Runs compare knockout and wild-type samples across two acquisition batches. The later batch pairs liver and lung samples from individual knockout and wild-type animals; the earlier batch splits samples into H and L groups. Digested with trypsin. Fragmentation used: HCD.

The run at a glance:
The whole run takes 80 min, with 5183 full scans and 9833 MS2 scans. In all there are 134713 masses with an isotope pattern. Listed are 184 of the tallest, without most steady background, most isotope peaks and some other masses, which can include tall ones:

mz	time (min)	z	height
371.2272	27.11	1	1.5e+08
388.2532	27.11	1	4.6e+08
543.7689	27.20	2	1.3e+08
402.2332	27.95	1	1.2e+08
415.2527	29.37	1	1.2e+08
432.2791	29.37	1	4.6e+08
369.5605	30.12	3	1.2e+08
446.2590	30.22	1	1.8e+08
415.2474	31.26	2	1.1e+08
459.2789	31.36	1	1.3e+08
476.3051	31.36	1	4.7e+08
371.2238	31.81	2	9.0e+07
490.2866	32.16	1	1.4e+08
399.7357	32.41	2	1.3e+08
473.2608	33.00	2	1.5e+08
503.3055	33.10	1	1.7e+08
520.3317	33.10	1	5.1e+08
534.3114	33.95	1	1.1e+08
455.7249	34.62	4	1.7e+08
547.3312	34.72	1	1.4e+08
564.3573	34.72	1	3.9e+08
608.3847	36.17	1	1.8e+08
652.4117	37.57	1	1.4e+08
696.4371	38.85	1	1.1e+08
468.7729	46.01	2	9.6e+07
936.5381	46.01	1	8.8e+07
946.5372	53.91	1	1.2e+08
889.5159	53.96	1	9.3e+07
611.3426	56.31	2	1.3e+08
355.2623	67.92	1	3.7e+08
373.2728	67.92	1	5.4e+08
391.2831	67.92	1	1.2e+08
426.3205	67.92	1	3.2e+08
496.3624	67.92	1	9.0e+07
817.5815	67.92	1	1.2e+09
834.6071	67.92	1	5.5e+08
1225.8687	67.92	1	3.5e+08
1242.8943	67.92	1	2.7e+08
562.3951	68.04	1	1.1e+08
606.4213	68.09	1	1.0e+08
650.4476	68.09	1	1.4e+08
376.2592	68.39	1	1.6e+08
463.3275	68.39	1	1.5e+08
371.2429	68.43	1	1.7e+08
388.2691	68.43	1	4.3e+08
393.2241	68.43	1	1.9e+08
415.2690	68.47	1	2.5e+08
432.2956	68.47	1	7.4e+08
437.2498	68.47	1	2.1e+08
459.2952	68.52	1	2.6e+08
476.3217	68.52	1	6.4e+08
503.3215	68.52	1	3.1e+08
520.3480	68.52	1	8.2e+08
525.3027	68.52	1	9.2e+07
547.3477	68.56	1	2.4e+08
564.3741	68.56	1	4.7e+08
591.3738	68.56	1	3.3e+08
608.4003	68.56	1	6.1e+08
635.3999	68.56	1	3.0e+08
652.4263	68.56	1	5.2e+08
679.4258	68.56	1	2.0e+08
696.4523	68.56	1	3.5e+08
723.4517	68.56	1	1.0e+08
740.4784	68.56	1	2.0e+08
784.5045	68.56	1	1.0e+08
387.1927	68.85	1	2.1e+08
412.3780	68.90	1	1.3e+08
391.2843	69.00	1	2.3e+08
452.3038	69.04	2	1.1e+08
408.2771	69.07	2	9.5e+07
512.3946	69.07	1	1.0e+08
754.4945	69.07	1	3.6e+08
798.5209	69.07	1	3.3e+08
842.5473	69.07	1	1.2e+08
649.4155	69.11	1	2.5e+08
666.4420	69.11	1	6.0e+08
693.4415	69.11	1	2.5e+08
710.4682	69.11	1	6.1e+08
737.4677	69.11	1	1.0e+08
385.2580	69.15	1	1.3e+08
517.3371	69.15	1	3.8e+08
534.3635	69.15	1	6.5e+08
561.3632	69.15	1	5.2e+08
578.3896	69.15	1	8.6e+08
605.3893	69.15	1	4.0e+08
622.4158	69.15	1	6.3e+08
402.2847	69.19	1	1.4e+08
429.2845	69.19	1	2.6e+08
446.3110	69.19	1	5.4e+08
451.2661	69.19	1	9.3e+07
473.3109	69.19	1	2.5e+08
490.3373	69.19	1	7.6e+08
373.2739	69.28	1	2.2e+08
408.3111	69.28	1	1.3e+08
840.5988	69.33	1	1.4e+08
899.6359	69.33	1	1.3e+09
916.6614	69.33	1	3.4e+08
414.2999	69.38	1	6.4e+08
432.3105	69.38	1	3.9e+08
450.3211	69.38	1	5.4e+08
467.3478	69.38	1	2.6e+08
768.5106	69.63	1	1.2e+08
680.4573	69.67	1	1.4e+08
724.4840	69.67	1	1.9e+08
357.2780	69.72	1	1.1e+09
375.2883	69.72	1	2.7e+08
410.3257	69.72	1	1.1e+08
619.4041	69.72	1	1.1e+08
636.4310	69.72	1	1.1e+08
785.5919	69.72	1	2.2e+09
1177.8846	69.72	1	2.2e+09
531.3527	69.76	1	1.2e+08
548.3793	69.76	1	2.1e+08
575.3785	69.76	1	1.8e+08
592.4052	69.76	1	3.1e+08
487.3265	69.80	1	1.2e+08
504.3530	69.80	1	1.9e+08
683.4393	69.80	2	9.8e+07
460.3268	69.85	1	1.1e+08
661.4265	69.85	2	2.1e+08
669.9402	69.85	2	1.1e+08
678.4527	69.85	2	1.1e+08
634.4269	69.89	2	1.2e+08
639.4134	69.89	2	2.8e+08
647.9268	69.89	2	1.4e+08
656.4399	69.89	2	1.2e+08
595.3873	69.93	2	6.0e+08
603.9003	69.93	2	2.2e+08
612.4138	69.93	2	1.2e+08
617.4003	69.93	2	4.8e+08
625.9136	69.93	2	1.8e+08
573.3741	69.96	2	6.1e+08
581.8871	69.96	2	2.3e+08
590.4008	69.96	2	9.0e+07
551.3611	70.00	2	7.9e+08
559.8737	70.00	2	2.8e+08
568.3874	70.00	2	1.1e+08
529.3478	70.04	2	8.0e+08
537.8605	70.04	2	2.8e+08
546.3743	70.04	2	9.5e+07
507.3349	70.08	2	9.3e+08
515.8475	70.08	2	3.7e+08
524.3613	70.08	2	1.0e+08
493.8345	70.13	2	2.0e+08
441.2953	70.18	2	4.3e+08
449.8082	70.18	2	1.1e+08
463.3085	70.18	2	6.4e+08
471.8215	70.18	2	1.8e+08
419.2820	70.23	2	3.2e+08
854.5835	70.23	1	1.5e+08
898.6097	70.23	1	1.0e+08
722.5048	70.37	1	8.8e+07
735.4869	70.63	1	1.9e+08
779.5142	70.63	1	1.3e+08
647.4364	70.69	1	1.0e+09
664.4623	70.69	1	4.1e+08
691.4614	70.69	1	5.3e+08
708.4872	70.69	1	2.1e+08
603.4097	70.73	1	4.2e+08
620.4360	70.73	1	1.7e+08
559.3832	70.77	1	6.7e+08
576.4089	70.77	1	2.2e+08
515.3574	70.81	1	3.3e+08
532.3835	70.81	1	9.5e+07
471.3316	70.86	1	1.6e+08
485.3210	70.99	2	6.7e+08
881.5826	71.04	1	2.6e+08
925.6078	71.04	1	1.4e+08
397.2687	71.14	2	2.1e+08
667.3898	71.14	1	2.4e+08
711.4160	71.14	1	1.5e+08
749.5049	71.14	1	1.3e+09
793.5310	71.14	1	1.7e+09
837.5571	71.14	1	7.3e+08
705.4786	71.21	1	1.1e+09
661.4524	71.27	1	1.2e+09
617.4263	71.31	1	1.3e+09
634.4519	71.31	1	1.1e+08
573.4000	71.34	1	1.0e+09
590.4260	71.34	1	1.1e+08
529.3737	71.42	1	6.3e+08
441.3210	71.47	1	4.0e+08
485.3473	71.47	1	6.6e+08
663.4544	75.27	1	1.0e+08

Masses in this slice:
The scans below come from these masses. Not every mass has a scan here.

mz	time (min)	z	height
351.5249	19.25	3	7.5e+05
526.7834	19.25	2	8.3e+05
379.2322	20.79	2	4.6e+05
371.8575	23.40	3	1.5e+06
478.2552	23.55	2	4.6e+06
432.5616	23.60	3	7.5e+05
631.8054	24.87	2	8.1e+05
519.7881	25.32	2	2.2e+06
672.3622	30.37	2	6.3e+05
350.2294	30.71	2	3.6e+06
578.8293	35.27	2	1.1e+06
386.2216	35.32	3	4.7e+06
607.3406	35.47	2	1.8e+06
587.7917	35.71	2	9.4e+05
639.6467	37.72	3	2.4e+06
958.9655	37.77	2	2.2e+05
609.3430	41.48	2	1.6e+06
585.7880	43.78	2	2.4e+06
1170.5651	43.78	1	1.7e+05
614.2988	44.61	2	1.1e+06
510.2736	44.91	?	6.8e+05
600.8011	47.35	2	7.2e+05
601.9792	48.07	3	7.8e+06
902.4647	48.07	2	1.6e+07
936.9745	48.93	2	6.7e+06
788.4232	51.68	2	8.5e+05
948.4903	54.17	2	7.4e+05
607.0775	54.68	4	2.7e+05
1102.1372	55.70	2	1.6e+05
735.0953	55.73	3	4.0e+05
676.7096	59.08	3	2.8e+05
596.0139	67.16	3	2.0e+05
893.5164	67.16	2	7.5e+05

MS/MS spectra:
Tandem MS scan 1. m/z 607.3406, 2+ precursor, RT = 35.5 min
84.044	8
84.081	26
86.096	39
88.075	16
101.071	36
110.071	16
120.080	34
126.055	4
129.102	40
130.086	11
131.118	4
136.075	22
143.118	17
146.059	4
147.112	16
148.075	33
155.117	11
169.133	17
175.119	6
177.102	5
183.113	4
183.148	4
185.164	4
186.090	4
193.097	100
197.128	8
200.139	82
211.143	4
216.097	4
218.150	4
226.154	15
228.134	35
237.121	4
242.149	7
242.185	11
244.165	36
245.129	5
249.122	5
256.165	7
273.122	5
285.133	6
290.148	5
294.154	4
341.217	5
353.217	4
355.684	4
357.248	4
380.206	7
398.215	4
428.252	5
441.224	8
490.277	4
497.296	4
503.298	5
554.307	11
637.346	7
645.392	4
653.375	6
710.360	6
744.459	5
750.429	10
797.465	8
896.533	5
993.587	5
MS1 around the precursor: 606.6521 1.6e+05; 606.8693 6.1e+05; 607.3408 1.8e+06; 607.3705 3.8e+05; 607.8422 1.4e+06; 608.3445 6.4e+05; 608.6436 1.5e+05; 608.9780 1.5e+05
Putative peptide: (+57.02)-YPVGVHFLPK 0.75
Marked peaks: 84.081 imm. K-17, 86.096 imm. L/I, 110.071 imm. H, 120.080 imm. F, 129.102 y1-18, 130.086 y1-17, 136.075 imm. Y, 147.112 y1, 193.097 a1, 226.154 y2-18, 244.165 y2, 256.165 internal-VGV, 290.148 a2, 294.154 internal-GVH, 353.217 internal-PVGV, 355.684 b6^2, 357.248 y3, 398.215 internal-HFL, 441.224 internal-GVHF, 490.277 internal-PVGVH, 497.296 y9^2, 637.346 internal-PVGVHF, 710.360 b6, 797.465 y7, 896.533 y8, 993.587 y9

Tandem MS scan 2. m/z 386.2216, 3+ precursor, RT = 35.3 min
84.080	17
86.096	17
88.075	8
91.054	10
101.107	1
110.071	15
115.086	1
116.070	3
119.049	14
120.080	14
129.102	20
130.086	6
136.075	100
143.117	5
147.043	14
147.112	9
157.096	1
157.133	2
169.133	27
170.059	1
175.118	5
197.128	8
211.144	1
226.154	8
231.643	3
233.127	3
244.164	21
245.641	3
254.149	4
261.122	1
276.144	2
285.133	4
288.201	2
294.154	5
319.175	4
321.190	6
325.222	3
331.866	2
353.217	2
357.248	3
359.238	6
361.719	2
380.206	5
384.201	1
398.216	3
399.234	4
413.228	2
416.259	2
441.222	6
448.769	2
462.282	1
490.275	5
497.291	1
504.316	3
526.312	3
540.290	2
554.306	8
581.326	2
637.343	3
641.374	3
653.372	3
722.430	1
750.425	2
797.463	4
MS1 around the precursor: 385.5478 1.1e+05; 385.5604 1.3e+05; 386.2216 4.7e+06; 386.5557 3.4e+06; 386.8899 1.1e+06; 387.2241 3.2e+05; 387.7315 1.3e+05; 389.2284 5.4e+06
Putative peptide: YPVGVHFLPK 0.99
Marked peaks: 84.080 imm. K-17, 86.096 imm. L/I, 101.107 imm. K, 110.071 imm. H, 120.080 imm. F, 129.102 y1-18, 130.086 y1-17, 136.075 imm. Y, 147.112 y1, 157.096 internal-VG, 169.133 internal-PV-28, 197.128 internal-PV, 211.144 internal-LP, 226.154 y2-18, 233.127 a2, 244.164 y2, 254.149 internal-PVG, 261.122 b2, 285.133 internal-HF, 294.154 internal-GVH, 321.190 y5^2, 331.866 y9^3, 353.217 internal-PVGV, 357.248 y3, 384.201 internal-VHF, 398.216 internal-HFL, 399.234 y7^2, 441.222 internal-GVHF, 448.769 y8^2, 490.275 internal-PVGVH, 497.291 y9^2, 504.316 y4, 637.343 internal-PVGVHF, 641.374 y5, 797.463 y7

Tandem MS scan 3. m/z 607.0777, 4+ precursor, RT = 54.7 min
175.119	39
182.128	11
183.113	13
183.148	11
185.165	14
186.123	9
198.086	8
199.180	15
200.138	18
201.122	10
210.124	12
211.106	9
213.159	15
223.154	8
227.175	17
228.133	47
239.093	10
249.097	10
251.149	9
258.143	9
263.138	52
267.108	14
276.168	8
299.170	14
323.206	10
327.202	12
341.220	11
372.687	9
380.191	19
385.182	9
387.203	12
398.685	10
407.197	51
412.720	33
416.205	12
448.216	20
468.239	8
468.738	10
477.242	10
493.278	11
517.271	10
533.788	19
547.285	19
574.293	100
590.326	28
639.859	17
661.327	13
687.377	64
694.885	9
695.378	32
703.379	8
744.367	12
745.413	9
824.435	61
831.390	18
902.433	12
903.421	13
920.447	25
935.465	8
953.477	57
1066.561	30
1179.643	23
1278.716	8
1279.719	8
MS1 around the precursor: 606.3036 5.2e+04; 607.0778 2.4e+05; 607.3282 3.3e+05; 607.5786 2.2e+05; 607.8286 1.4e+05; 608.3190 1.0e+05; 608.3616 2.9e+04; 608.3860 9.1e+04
Putative peptide: (+57.02)-KFDVNTSAVQVLIEHIGNLDR 0.75
Marked peaks: 175.119 y1, 185.165 internal-VL-28, 186.123 b1, 199.180 internal-LI-28, 200.138 internal-VQ-28, 213.159 internal-VL, 223.154 internal-HI-28, 227.175 internal-LI, 228.133 internal-VQ, 249.097 internal-EH-18, 251.149 internal-HI, 258.143 internal-SAV, 267.108 internal-EH, 299.170 internal-AVQ, 327.202 internal-VQV, 341.220 internal-QVL, 372.687 b6-18^2, 380.191 internal-IEH, 412.720 y7^2, 416.205 b7-18^2, 448.216 b3, 468.239 y8-18^2, 468.738 y8-18^2 iso1, 477.242 y8^2, 493.278 internal-LIEH, 517.271 y4, 533.788 y9^2, 547.285 b4, 574.293 y5, 590.326 y10^2, 639.859 y11^2, 661.327 b5, 687.377 y6, 694.885 y12-18^2, 695.378 y12-17^2, 744.367 b6-18, 824.435 y7, 831.390 b7-18, 902.433 b8-18, 903.421 b8-17, 920.447 b8, 935.465 y8-18, 953.477 y8, 1066.561 y9, 1179.643 y10, 1278.716 y11, 1279.719 y11 iso1

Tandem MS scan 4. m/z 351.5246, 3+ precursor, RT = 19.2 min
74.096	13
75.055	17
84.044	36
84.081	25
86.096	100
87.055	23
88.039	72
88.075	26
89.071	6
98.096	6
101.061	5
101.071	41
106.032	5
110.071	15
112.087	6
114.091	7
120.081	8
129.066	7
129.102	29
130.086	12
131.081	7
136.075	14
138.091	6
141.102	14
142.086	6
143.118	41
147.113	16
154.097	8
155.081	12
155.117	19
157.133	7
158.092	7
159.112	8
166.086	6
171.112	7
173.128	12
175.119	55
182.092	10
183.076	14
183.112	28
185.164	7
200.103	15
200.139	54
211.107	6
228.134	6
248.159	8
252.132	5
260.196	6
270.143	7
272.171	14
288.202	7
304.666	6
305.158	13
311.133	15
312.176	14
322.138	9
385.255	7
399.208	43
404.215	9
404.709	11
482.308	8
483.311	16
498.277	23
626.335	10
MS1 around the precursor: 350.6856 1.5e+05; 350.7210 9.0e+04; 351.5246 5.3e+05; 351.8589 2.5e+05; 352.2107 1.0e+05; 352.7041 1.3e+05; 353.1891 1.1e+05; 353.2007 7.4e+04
Putative peptide: NLQAQVSHR 0.99
Marked peaks: 84.044 imm. Q-17, 86.096 imm. L/I, 87.055 a1, 101.071 imm. Q, 110.071 imm. H, 112.087 imm. R-17, 158.092 y1-17, 175.119 y1, 200.139 a2, 211.107 b2-17, 228.134 b2, 304.666 y5-18^2, 305.158 y5-17^2, 312.176 y2, 399.208 y3, 404.215 y7-18^2, 404.709 y7-17^2, 498.277 y4, 626.335 y5

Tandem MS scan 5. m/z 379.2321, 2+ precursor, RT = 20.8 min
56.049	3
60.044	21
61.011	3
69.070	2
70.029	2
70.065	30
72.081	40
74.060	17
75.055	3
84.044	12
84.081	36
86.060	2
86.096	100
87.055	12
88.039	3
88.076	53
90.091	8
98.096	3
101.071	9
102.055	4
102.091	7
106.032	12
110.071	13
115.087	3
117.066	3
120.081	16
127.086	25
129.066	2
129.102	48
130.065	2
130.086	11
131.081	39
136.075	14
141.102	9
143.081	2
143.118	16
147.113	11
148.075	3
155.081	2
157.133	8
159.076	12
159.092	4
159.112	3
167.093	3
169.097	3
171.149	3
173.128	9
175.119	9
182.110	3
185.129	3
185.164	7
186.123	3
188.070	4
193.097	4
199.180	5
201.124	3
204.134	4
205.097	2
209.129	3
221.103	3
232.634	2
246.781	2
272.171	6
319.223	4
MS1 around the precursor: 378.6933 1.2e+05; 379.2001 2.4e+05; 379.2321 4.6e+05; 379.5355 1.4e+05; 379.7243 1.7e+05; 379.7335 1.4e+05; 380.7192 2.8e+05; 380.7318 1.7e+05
Putative peptide: (+57.02)-VGLGLGGK 0.40
Marked peaks: 72.081 imm. V, 84.081 imm. K-17, 86.096 imm. L/I, 129.102 a1, 130.086 y1-17, 147.113 y1, 186.123 a2, 204.134 y2

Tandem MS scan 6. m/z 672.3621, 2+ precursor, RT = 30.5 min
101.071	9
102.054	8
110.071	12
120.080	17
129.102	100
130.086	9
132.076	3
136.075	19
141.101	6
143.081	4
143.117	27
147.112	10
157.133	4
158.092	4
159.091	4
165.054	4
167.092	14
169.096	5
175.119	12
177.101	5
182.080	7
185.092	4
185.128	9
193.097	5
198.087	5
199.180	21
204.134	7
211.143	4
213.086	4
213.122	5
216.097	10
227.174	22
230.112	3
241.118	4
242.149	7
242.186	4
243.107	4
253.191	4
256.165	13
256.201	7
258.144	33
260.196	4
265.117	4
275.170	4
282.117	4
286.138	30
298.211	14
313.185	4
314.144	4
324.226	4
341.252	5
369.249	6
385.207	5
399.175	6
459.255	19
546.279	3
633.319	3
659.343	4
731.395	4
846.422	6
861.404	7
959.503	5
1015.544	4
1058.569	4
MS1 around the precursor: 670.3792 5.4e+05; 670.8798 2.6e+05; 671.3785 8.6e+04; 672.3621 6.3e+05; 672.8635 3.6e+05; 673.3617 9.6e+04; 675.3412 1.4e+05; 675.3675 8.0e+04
Putative peptide: (+57.02)-VEVLDNTQQLK 0.70
Marked peaks: 101.071 imm. Q, 102.054 imm. E, 129.102 a1, 130.086 y1-17, 147.112 y1, 242.186 y2-18, 258.144 a2, 260.196 y2, 286.138 b2, 385.207 b3, 731.395 y6, 846.422 y7, 959.503 y8, 1058.569 y9

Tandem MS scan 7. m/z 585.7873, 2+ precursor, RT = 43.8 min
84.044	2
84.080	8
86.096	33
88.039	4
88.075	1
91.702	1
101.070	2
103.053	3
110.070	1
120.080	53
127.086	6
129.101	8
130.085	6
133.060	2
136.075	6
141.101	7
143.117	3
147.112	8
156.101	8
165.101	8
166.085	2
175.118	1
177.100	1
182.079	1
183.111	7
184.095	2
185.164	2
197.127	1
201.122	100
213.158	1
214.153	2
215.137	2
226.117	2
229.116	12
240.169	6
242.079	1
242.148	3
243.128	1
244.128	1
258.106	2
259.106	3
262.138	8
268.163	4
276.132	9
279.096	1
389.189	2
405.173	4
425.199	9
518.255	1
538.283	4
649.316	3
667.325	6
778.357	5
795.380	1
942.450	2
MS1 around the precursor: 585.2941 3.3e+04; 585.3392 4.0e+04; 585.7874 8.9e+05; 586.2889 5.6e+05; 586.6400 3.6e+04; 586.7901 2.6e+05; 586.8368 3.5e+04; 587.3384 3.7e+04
Putative peptide: DIFQEIYDK 0.99
Marked peaks: 84.044 imm. E-18, 84.080 imm. K-17, 86.096 imm. L/I, 88.039 a1, 101.070 imm. Q, 120.080 imm. F, 129.101 y1-18, 130.085 y1-17, 136.075 imm. Y, 147.112 y1, 201.122 a2, 215.137 internal-EI-28, 229.116 b2, 243.128 internal-EI, 244.128 y2-18, 258.106 internal-QE, 262.138 y2, 276.132 internal-FQ, 279.096 internal-YD, 389.189 y6-18^2, 405.173 internal-FQE, 425.199 y3, 518.255 internal-IFQE, 538.283 y4, 649.316 y5-18, 667.325 y5, 778.357 y6-17, 795.380 y6, 942.450 y7

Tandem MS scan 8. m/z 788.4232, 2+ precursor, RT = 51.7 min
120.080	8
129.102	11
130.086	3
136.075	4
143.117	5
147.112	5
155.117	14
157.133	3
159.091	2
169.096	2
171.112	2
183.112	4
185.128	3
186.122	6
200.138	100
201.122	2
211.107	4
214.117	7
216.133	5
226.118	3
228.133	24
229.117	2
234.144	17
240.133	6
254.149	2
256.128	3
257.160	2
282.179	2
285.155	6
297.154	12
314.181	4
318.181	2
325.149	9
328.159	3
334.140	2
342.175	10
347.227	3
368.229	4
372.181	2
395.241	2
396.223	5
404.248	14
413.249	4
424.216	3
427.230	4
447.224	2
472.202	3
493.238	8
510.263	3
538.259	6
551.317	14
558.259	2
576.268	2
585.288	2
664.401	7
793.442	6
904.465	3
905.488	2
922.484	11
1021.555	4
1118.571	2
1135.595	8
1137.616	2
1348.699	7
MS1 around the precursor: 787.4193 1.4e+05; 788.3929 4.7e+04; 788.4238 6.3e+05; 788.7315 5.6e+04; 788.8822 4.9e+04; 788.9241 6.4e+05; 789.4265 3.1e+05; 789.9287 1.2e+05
Putative peptide: (+57.02)-GLGGVNVEELFGISK 0.55
Marked peaks: 120.080 imm. F, 129.102 y1-18, 130.086 y1-17, 143.117 internal-LG-28, 147.112 y1, 171.112 internal-LG, 183.112 internal-IS-18, 186.122 internal-VN-28, 200.138 a2, 201.122 internal-IS, 211.107 internal-VE-18, 214.117 internal-VN, 216.133 y2-18, 228.133 b2, 229.117 internal-VE, 234.144 y2, 257.160 a3, 285.155 b3, 314.181 a4, 318.181 internal-LFG, 328.159 internal-GGVN, 342.175 b4, 347.227 y3, 372.181 internal-EEL, 404.248 y4, 447.224 internal-ELFG, 472.202 internal-NVEE, 538.259 b6-17, 551.317 y5, 664.401 y6, 793.442 y7, 904.465 y8-18, 922.484 y8, 1021.555 y9, 1118.571 y10-17, 1135.595 y10, 1348.699 y13

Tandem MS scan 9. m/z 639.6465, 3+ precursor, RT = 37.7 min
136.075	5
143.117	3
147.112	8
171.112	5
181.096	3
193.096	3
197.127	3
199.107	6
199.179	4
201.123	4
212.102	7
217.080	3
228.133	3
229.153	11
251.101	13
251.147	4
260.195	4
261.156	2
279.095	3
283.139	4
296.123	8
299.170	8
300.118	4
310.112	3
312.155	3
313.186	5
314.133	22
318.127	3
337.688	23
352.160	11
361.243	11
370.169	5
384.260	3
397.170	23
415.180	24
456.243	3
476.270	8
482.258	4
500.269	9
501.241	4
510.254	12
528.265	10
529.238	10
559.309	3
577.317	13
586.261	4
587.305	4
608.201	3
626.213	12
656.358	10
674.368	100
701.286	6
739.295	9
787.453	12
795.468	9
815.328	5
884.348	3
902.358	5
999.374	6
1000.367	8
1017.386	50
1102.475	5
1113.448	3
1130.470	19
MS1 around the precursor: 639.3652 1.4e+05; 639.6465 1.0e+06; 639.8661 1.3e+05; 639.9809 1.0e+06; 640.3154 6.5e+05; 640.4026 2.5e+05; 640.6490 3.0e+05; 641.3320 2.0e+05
Putative peptide: DYLHGDNSDIIPTDTIK 0.99
Marked peaks: 136.075 imm. Y, 147.112 y1, 171.112 internal-PT-28, 181.096 internal-PT-18, 199.107 internal-PT, 217.080 internal-TD, 251.101 a2, 251.147 internal-LH, 260.195 y2, 279.095 b2, 296.123 internal-PTD-18, 300.118 internal-TDT-18, 310.112 internal-HGD, 314.133 internal-PTD, 318.127 internal-TDT, 337.688 y6^2, 361.243 y3, 415.180 internal-PTDT, 476.270 y4, 501.241 a4, 528.265 internal-PTDTI, 529.238 b4, 559.309 y5-18, 577.317 y5, 586.261 b5, 656.358 y6-18, 674.368 y6, 701.286 b6, 787.453 y7, 815.328 b7, 884.348 b8-18, 902.358 b8, 999.374 b9-18, 1000.367 b9-17, 1017.386 b9, 1102.475 a10, 1113.448 b10-17, 1130.470 b10

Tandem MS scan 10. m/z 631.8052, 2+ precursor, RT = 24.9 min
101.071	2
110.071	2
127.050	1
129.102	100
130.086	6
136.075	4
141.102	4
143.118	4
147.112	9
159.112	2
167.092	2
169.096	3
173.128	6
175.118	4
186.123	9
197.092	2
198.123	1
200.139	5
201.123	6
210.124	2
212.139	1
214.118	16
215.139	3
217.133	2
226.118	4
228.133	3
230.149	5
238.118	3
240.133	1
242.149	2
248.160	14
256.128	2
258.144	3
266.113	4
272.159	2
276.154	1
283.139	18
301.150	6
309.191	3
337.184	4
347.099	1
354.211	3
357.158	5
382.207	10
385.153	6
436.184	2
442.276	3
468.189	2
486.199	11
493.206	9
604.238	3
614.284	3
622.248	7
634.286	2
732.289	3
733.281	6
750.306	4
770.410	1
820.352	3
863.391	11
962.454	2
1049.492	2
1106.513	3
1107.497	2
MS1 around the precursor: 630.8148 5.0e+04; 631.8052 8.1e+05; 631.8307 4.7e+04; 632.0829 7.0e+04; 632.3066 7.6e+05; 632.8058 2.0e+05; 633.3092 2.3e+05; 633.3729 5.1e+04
Putative peptide: (+57.02)-VGSVLQEGC(+57.02)EK 0.85
Marked peaks: 101.071 imm. Q, 129.102 a1, 130.086 y1-17, 147.112 y1, 186.123 a2, 214.118 b2, 242.149 internal-LQ, 258.144 y2-18, 276.154 y2, 283.139 b3-18, 301.150 b3, 347.099 internal-EGC(+57.02), 382.207 b4-18, 436.184 y3, 493.206 y4, 604.238 y5-18, 622.248 y5, 732.289 y6-18, 733.281 y6-17, 750.306 y6, 863.391 y7, 962.454 y8, 1049.492 y9, 1106.513 y10

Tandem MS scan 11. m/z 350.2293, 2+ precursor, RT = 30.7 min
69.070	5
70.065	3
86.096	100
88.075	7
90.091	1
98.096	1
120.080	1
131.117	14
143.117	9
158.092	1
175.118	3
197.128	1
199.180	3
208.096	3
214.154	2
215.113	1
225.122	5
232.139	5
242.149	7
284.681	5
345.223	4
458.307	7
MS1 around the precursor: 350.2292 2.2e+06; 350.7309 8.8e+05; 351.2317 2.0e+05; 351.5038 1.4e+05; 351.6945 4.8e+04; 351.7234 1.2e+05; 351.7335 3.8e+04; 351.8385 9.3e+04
Putative peptide: LGALLGR 0.50 or ALGILGR 0.35 or LAGLIGR 0.15
More than one sequence is compatible with the scan.
Marked peaks (best match): 86.096 imm. L/I, 143.117 a2, 158.092 y1-17, 175.118 y1, 214.154 a3, 215.113 y2-17, 232.139 y2, 242.149 b3, 345.223 y3, 458.307 y4

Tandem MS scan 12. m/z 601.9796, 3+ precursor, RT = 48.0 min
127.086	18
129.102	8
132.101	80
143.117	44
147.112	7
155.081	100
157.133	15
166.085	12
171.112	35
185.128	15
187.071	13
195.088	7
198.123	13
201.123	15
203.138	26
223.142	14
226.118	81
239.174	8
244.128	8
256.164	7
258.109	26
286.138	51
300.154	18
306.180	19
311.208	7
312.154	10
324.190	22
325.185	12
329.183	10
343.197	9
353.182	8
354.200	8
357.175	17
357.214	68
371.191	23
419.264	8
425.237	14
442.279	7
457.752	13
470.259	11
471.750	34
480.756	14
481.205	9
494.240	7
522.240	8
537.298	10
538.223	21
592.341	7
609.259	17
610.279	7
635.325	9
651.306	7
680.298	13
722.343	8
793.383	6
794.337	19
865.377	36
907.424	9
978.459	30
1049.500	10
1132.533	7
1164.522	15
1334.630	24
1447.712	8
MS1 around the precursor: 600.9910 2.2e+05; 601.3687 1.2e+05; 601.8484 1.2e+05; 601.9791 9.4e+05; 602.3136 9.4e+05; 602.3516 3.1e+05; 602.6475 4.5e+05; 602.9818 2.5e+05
Putative peptide: VADALANAAGHLDDLPGAL 0.90
Marked peaks: 132.101 y1, 143.117 a2, 171.112 b2, 185.128 y2-18, 203.138 y2, 226.118 internal-PGA, 256.164 internal-ALA, 258.109 internal-ADA, 286.138 b3, 300.154 internal-DAL, 329.183 a4, 357.175 b4, 357.214 y4, 371.191 internal-ADAL, 470.259 b5, 481.205 internal-HLDD, 1334.630 b14, 1447.712 b15

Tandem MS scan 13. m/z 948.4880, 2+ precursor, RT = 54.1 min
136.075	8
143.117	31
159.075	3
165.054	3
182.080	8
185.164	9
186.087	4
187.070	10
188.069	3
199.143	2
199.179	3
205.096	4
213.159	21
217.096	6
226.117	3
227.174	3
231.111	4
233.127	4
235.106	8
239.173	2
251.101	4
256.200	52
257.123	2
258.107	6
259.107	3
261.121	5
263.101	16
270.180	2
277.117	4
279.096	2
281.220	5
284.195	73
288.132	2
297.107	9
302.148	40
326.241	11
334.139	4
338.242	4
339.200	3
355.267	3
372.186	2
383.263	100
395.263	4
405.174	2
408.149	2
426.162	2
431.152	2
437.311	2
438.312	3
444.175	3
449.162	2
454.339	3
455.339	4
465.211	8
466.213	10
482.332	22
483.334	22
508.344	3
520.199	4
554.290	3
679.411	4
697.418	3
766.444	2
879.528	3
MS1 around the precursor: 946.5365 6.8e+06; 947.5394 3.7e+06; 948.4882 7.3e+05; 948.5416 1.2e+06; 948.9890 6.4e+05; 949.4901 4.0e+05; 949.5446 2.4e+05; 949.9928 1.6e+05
Putative peptide: VLILGSGGLSIGQAGEFDY 0.90
Marked peaks: 136.075 imm. Y, 182.080 y1, 185.164 a2, 213.159 b2, 279.096 y2-18, 297.107 y2, 326.241 b3, 426.162 y3-18, 444.175 y3, 679.411 b8-18, 697.418 b8, 879.528 b10-18

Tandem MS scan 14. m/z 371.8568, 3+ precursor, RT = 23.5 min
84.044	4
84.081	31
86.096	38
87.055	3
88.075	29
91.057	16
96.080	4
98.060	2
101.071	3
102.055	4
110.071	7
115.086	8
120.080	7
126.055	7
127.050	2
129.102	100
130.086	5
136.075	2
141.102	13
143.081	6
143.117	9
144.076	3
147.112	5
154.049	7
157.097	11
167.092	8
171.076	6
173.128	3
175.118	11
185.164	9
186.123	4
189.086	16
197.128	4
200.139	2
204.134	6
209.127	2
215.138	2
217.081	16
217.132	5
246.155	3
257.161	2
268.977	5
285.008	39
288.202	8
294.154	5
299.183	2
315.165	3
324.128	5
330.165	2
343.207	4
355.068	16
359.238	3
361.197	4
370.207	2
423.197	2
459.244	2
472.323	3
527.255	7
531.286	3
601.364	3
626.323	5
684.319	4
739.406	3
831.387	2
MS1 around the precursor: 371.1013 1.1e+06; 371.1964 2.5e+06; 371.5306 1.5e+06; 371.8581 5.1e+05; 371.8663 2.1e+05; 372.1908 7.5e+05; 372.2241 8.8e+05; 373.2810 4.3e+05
Putative peptide: no reliable match

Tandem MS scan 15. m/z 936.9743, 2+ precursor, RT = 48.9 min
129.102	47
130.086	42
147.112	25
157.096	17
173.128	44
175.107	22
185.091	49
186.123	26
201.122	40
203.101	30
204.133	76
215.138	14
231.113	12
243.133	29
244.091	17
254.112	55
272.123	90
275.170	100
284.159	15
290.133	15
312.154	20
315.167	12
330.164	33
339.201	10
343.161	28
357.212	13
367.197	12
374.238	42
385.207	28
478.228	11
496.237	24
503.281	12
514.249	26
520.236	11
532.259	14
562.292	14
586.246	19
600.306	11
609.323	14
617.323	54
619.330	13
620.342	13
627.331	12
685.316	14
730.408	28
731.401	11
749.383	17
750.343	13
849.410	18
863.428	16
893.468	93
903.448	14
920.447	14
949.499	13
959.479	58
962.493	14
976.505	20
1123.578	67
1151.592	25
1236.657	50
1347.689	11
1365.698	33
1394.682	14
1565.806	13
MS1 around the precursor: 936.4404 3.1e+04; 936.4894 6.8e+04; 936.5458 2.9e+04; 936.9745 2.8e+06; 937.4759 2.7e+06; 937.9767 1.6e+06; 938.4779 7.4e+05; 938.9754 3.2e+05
Putative peptide: no peptide assigned

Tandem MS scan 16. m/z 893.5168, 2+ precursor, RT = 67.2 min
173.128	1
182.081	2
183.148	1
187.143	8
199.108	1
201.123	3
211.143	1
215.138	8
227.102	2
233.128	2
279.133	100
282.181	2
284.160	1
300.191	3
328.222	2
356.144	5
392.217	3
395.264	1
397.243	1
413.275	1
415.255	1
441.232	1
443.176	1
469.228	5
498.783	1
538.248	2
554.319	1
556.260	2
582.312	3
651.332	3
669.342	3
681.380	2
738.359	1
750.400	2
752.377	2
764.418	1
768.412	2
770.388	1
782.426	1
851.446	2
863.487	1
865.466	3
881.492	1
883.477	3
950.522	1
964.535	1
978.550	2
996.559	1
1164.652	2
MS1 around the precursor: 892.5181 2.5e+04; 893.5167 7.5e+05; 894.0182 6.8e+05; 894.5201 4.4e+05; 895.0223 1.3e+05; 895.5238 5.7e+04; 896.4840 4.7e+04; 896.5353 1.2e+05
Putative peptide: TLLSPEEILVSIVIPY 0.99
Marked peaks: 173.128 internal-LS-28, 182.081 y1, 183.148 internal-IP-28, 187.143 a2, 199.108 internal-PE-28, 201.123 internal-LS, 211.143 internal-IP, 215.138 b2, 227.102 internal-PE, 279.133 y2, 282.181 internal-LVS-18, 300.191 internal-LVS, 328.222 b3, 356.144 internal-PEE, 392.217 y3, 397.243 b4-18, 413.275 internal-ILVS, 415.255 b4, 443.176 internal-SPEE, 469.228 internal-PEEI, 582.312 internal-PEEIL, 681.380 internal-PEEILV, 752.377 b7-18, 770.388 b7, 865.466 b8-18, 883.477 b8, 978.550 b9-18, 996.559 b9, 1164.652 b11-18

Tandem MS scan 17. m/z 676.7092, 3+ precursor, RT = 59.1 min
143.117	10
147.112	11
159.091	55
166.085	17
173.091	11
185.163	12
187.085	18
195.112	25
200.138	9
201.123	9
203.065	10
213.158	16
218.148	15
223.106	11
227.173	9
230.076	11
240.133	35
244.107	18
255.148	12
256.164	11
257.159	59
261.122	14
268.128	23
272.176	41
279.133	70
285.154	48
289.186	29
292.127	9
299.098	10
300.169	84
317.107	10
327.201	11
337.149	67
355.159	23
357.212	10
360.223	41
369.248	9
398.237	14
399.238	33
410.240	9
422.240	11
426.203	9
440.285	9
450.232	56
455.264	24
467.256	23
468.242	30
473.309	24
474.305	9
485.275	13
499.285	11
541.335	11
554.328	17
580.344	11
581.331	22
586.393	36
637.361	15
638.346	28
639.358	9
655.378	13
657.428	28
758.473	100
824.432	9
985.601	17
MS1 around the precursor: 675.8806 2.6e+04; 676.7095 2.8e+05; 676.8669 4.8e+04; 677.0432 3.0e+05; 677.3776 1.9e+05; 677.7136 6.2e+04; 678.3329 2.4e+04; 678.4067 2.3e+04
Putative peptide: (+57.02)-QVSLLGWSDGGITALIAAAK 0.50
Marked peaks: 147.112 y1, 159.091 imm. W, 173.091 internal-TA, 200.138 y2-18, 201.123 y2-17, 203.065 internal-SD, 218.148 y2, 227.173 internal-LL, 230.076 internal-DGG, 244.107 internal-GW, 256.164 internal-IAA, 257.159 a2, 268.128 b2-17, 285.154 b2, 289.186 y3, 317.107 internal-SDGG, 327.201 internal-IAAA, 355.159 b3-17, 360.223 y4, 369.248 internal-ALIA, 467.256 b4-18, 468.242 b4-17, 473.309 y5, 474.305 y5 iso1, 485.275 b4, 580.344 b5-18, 581.331 b5-17, 586.393 y6, 637.361 b6-18, 638.346 b6-17, 639.358 b6-17 iso1, 655.378 b6, 657.428 y7, 758.473 y8, 824.432 b7-17, 985.601 y11

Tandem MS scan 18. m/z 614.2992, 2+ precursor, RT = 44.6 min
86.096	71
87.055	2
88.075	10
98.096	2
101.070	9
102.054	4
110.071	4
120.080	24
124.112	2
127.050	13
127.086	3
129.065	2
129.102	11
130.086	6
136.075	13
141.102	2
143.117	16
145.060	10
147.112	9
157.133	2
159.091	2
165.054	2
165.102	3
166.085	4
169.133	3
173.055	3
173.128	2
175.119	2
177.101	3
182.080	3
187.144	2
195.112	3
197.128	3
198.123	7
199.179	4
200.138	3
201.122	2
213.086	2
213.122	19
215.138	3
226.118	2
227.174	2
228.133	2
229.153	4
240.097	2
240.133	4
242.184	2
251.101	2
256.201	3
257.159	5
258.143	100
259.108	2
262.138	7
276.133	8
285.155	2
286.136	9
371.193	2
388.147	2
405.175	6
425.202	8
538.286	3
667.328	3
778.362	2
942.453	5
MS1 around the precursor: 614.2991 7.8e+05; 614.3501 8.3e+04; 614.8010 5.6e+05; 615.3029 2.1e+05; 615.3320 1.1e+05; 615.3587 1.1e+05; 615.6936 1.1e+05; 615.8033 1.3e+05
Relative to scan 7, the neutral mass is about 57.02 Da heavier. Shared peaks include scan 7's y1, y2, y3, y4, y5 and y7. Moved by the same mass: that scan's b2 to 286.136.
Putative peptide: (+57.02)-DIFQEIYDK 0.75
Marked peaks: 86.096 imm. L/I, 101.070 imm. Q, 102.054 imm. E, 120.080 imm. F, 129.102 y1-18, 130.086 y1-17, 136.075 imm. Y, 145.060 a1, 147.112 y1, 173.055 b1, 258.143 a2, 262.138 y2, 276.133 internal-FQ, 286.136 b2, 371.193 internal-QEI, 405.175 internal-FQE, 425.202 y3, 538.286 y4, 667.328 y5, 778.362 y6-17, 942.453 y7

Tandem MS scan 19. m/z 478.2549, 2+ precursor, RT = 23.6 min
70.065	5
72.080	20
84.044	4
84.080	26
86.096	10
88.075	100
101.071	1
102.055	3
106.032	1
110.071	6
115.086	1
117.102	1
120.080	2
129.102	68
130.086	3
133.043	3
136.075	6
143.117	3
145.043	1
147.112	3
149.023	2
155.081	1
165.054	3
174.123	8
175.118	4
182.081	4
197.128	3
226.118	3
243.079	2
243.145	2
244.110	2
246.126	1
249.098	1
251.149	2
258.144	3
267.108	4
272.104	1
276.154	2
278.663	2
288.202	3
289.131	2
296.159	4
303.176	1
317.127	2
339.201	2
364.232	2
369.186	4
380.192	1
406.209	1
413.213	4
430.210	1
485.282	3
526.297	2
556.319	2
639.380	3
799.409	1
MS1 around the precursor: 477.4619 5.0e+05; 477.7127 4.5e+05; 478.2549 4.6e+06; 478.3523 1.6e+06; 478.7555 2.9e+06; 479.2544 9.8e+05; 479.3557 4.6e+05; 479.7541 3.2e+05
Putative peptide: (+57.02)-VC(+57.02)LLHEK 0.75
Marked peaks: 72.080 imm. V, 84.044 imm. E-18, 84.080 imm. K-17, 86.096 imm. L/I, 102.055 imm. E, 110.071 imm. H, 129.102 a1, 130.086 y1-17, 133.043 imm. C(cam), 147.112 y1, 258.144 y2-18, 276.154 y2, 289.131 a2, 317.127 b2, 364.232 internal-LLH, 380.192 internal-LHE, 413.213 y3, 430.210 b3, 526.297 y4, 639.380 y5, 799.409 y6

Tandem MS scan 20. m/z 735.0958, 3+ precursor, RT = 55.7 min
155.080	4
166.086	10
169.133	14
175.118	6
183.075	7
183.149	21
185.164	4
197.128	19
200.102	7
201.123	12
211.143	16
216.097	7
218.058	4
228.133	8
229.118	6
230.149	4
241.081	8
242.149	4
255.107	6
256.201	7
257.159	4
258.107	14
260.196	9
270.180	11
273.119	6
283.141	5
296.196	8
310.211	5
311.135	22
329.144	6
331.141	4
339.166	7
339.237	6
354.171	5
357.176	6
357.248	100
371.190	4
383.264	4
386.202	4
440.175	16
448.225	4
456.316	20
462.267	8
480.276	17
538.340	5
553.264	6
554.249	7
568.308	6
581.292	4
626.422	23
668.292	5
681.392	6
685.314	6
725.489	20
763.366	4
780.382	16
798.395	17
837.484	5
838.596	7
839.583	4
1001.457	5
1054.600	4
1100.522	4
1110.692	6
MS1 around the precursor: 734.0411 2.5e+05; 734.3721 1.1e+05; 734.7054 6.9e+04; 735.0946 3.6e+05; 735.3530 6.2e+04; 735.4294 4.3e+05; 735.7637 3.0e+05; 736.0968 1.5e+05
Putative peptide: EAQELNLPVVGSQLVGLVPLK 0.99
Marked peaks: 169.133 internal-PV-28, 183.075 b2-18, 183.149 internal-LP-28, 197.128 internal-PV, 200.102 internal-AQ, 211.143 internal-LP, 216.097 internal-SQ, 228.133 internal-LN, 242.149 internal-QL, 255.107 internal-GSQ-18, 258.107 internal-QE, 260.196 y2, 270.180 internal-LVG, 273.119 internal-GSQ, 296.196 internal-PVV, 310.211 internal-LPV, 311.135 b3-18, 329.144 b3, 339.166 internal-ELN-18, 339.237 y3-18, 357.176 internal-ELN, 357.248 y3, 371.190 internal-QEL, 383.264 internal-LVGL, 386.202 internal-GSQL, 440.175 b4-18, 456.316 y4, 553.264 b5-18, 554.249 b5-17, 568.308 internal-PVVGSQ, 626.422 y6, 668.292 b6-17, 685.314 b6, 725.489 y7, 780.382 b7-18, 798.395 b7, 1110.692 y11

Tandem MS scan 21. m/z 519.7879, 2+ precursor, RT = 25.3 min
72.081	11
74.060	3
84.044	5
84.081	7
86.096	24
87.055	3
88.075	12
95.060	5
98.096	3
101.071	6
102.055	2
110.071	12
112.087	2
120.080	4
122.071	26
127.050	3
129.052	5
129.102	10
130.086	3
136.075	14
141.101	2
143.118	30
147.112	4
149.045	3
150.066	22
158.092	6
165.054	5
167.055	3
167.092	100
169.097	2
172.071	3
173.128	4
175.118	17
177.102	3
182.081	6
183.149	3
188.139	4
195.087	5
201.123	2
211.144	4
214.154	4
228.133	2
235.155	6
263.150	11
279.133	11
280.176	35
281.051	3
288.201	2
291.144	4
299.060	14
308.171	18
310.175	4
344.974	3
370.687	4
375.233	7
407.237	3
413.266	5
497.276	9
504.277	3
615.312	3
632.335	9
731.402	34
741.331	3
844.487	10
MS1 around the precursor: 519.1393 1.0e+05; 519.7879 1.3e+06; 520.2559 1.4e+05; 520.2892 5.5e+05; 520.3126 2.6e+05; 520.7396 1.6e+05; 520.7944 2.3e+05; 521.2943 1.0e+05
Putative peptide: GHLAREEVK 0.99
Marked peaks: 72.081 imm. V, 84.044 imm. E-18, 84.081 imm. K-17, 86.096 imm. L/I, 102.055 imm. E, 110.071 imm. H, 112.087 imm. R-17, 129.102 y1-18, 130.086 y1-17, 147.112 y1, 167.092 a2, 195.087 b2, 280.176 a3, 308.171 b3, 731.402 y6, 844.487 y7

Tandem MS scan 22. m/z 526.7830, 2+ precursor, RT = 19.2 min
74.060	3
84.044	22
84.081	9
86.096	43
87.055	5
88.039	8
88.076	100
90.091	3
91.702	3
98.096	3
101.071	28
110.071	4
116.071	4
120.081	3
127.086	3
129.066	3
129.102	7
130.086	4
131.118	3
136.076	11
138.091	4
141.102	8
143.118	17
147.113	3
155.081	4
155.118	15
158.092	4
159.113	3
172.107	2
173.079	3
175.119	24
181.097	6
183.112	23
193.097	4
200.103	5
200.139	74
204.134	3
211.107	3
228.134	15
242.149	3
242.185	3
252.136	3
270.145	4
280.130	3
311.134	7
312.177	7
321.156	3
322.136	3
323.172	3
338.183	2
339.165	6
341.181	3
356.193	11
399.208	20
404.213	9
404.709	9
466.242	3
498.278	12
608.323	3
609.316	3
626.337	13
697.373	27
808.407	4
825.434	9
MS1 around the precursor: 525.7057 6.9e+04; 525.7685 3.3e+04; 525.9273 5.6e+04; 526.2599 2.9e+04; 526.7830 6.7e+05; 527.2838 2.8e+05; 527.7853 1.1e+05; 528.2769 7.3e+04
Same neutral mass as scan 4, at another charge and at about the same time. Shared peaks include scan 4's b2, y1, y2, y3, y4 and y5.
Putative peptide: NLQAQVSHR 0.99
Marked peaks: 84.044 imm. Q-17, 86.096 imm. L/I, 87.055 a1, 101.071 imm. Q, 110.071 imm. H, 158.092 y1-17, 172.107 internal-QA-28, 175.119 y1, 200.103 internal-QA, 200.139 a2, 211.107 b2-17, 228.134 b2, 242.149 internal-LQ, 312.177 y2, 338.183 b3-18, 339.165 b3-17, 356.193 b3, 399.208 y3, 404.213 y7-18^2, 404.709 y7-17^2, 498.278 y4, 608.323 y5-18, 609.316 y5-17, 626.337 y5, 697.373 y6, 808.407 y7-17, 825.434 y7

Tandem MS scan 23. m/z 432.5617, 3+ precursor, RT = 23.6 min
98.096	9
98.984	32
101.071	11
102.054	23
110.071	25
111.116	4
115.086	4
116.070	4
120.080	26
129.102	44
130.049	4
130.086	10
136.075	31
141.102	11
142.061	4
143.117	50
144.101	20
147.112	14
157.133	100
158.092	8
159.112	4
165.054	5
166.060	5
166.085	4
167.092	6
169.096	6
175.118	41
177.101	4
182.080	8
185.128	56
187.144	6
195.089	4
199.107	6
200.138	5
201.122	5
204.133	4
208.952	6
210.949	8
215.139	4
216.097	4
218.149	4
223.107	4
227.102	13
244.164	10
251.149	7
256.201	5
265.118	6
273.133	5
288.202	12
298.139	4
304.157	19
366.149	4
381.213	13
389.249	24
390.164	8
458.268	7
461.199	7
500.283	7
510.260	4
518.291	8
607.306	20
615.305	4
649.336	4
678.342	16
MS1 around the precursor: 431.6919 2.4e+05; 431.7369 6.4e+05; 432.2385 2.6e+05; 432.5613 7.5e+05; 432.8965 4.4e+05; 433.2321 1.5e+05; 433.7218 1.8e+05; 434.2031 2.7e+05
Putative peptide: (+57.02)-LIHGGNEETLR 0.40 or LIH(+57.02)GGNEETLR 0.20
The doubt is over which residue is modified.
Marked peaks (best match): 102.054 imm. E, 110.071 imm. H, 143.117 a1, 158.092 y1-17, 175.118 y1, 256.201 a2, 288.202 y2, 366.149 internal-HGGN, 389.249 y3, 500.283 y4-18, 518.291 y4, 649.336 b6

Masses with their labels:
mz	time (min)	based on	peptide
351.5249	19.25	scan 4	NLQAQVSHR
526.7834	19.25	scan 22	NLQAQVSHR
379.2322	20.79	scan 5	(+57.02)-VGLGLGGK (only a guess)
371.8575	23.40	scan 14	unknown
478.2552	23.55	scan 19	(+57.02)-VC(+57.02)LLHEK (uncertain)
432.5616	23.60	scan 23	(+57.02)-LIHGGNEETLR (only a guess)
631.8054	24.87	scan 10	(+57.02)-VGSVLQEGC(+57.02)EK
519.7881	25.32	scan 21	GHLAREEVK
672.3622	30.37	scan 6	(+57.02)-VEVLDNTQQLK (uncertain)
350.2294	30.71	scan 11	LGALLGR (only a guess)
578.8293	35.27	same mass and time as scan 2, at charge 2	YPVGVHFLPK
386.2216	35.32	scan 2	YPVGVHFLPK
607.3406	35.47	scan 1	(+57.02)-YPVGVHFLPK (uncertain)
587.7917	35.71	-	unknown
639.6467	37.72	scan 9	DYLHGDNSDIIPTDTIK
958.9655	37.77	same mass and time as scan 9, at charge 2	DYLHGDNSDIIPTDTIK
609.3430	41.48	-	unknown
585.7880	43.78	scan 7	DIFQEIYDK
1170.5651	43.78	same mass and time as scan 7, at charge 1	DIFQEIYDK
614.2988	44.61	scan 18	(+57.02)-DIFQEIYDK (uncertain)
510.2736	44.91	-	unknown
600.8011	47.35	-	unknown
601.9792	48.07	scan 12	VADALANAAGHLDDLPGAL
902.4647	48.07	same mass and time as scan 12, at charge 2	VADALANAAGHLDDLPGAL
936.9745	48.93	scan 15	unknown
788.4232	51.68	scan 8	(+57.02)-GLGGVNVEELFGISK (uncertain)
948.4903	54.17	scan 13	VLILGSGGLSIGQAGEFDY
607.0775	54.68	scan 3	(+57.02)-KFDVNTSAVQVLIEHIGNLDR (uncertain)
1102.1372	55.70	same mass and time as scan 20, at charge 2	EAQELNLPVVGSQLVGLVPLK
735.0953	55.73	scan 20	EAQELNLPVVGSQLVGLVPLK
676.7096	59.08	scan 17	(+57.02)-QVSLLGWSDGGITALIAAAK (only a guess)
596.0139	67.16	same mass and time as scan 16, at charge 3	TLLSPEEILVSIVIPY
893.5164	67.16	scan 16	TLLSPEEILVSIVIPY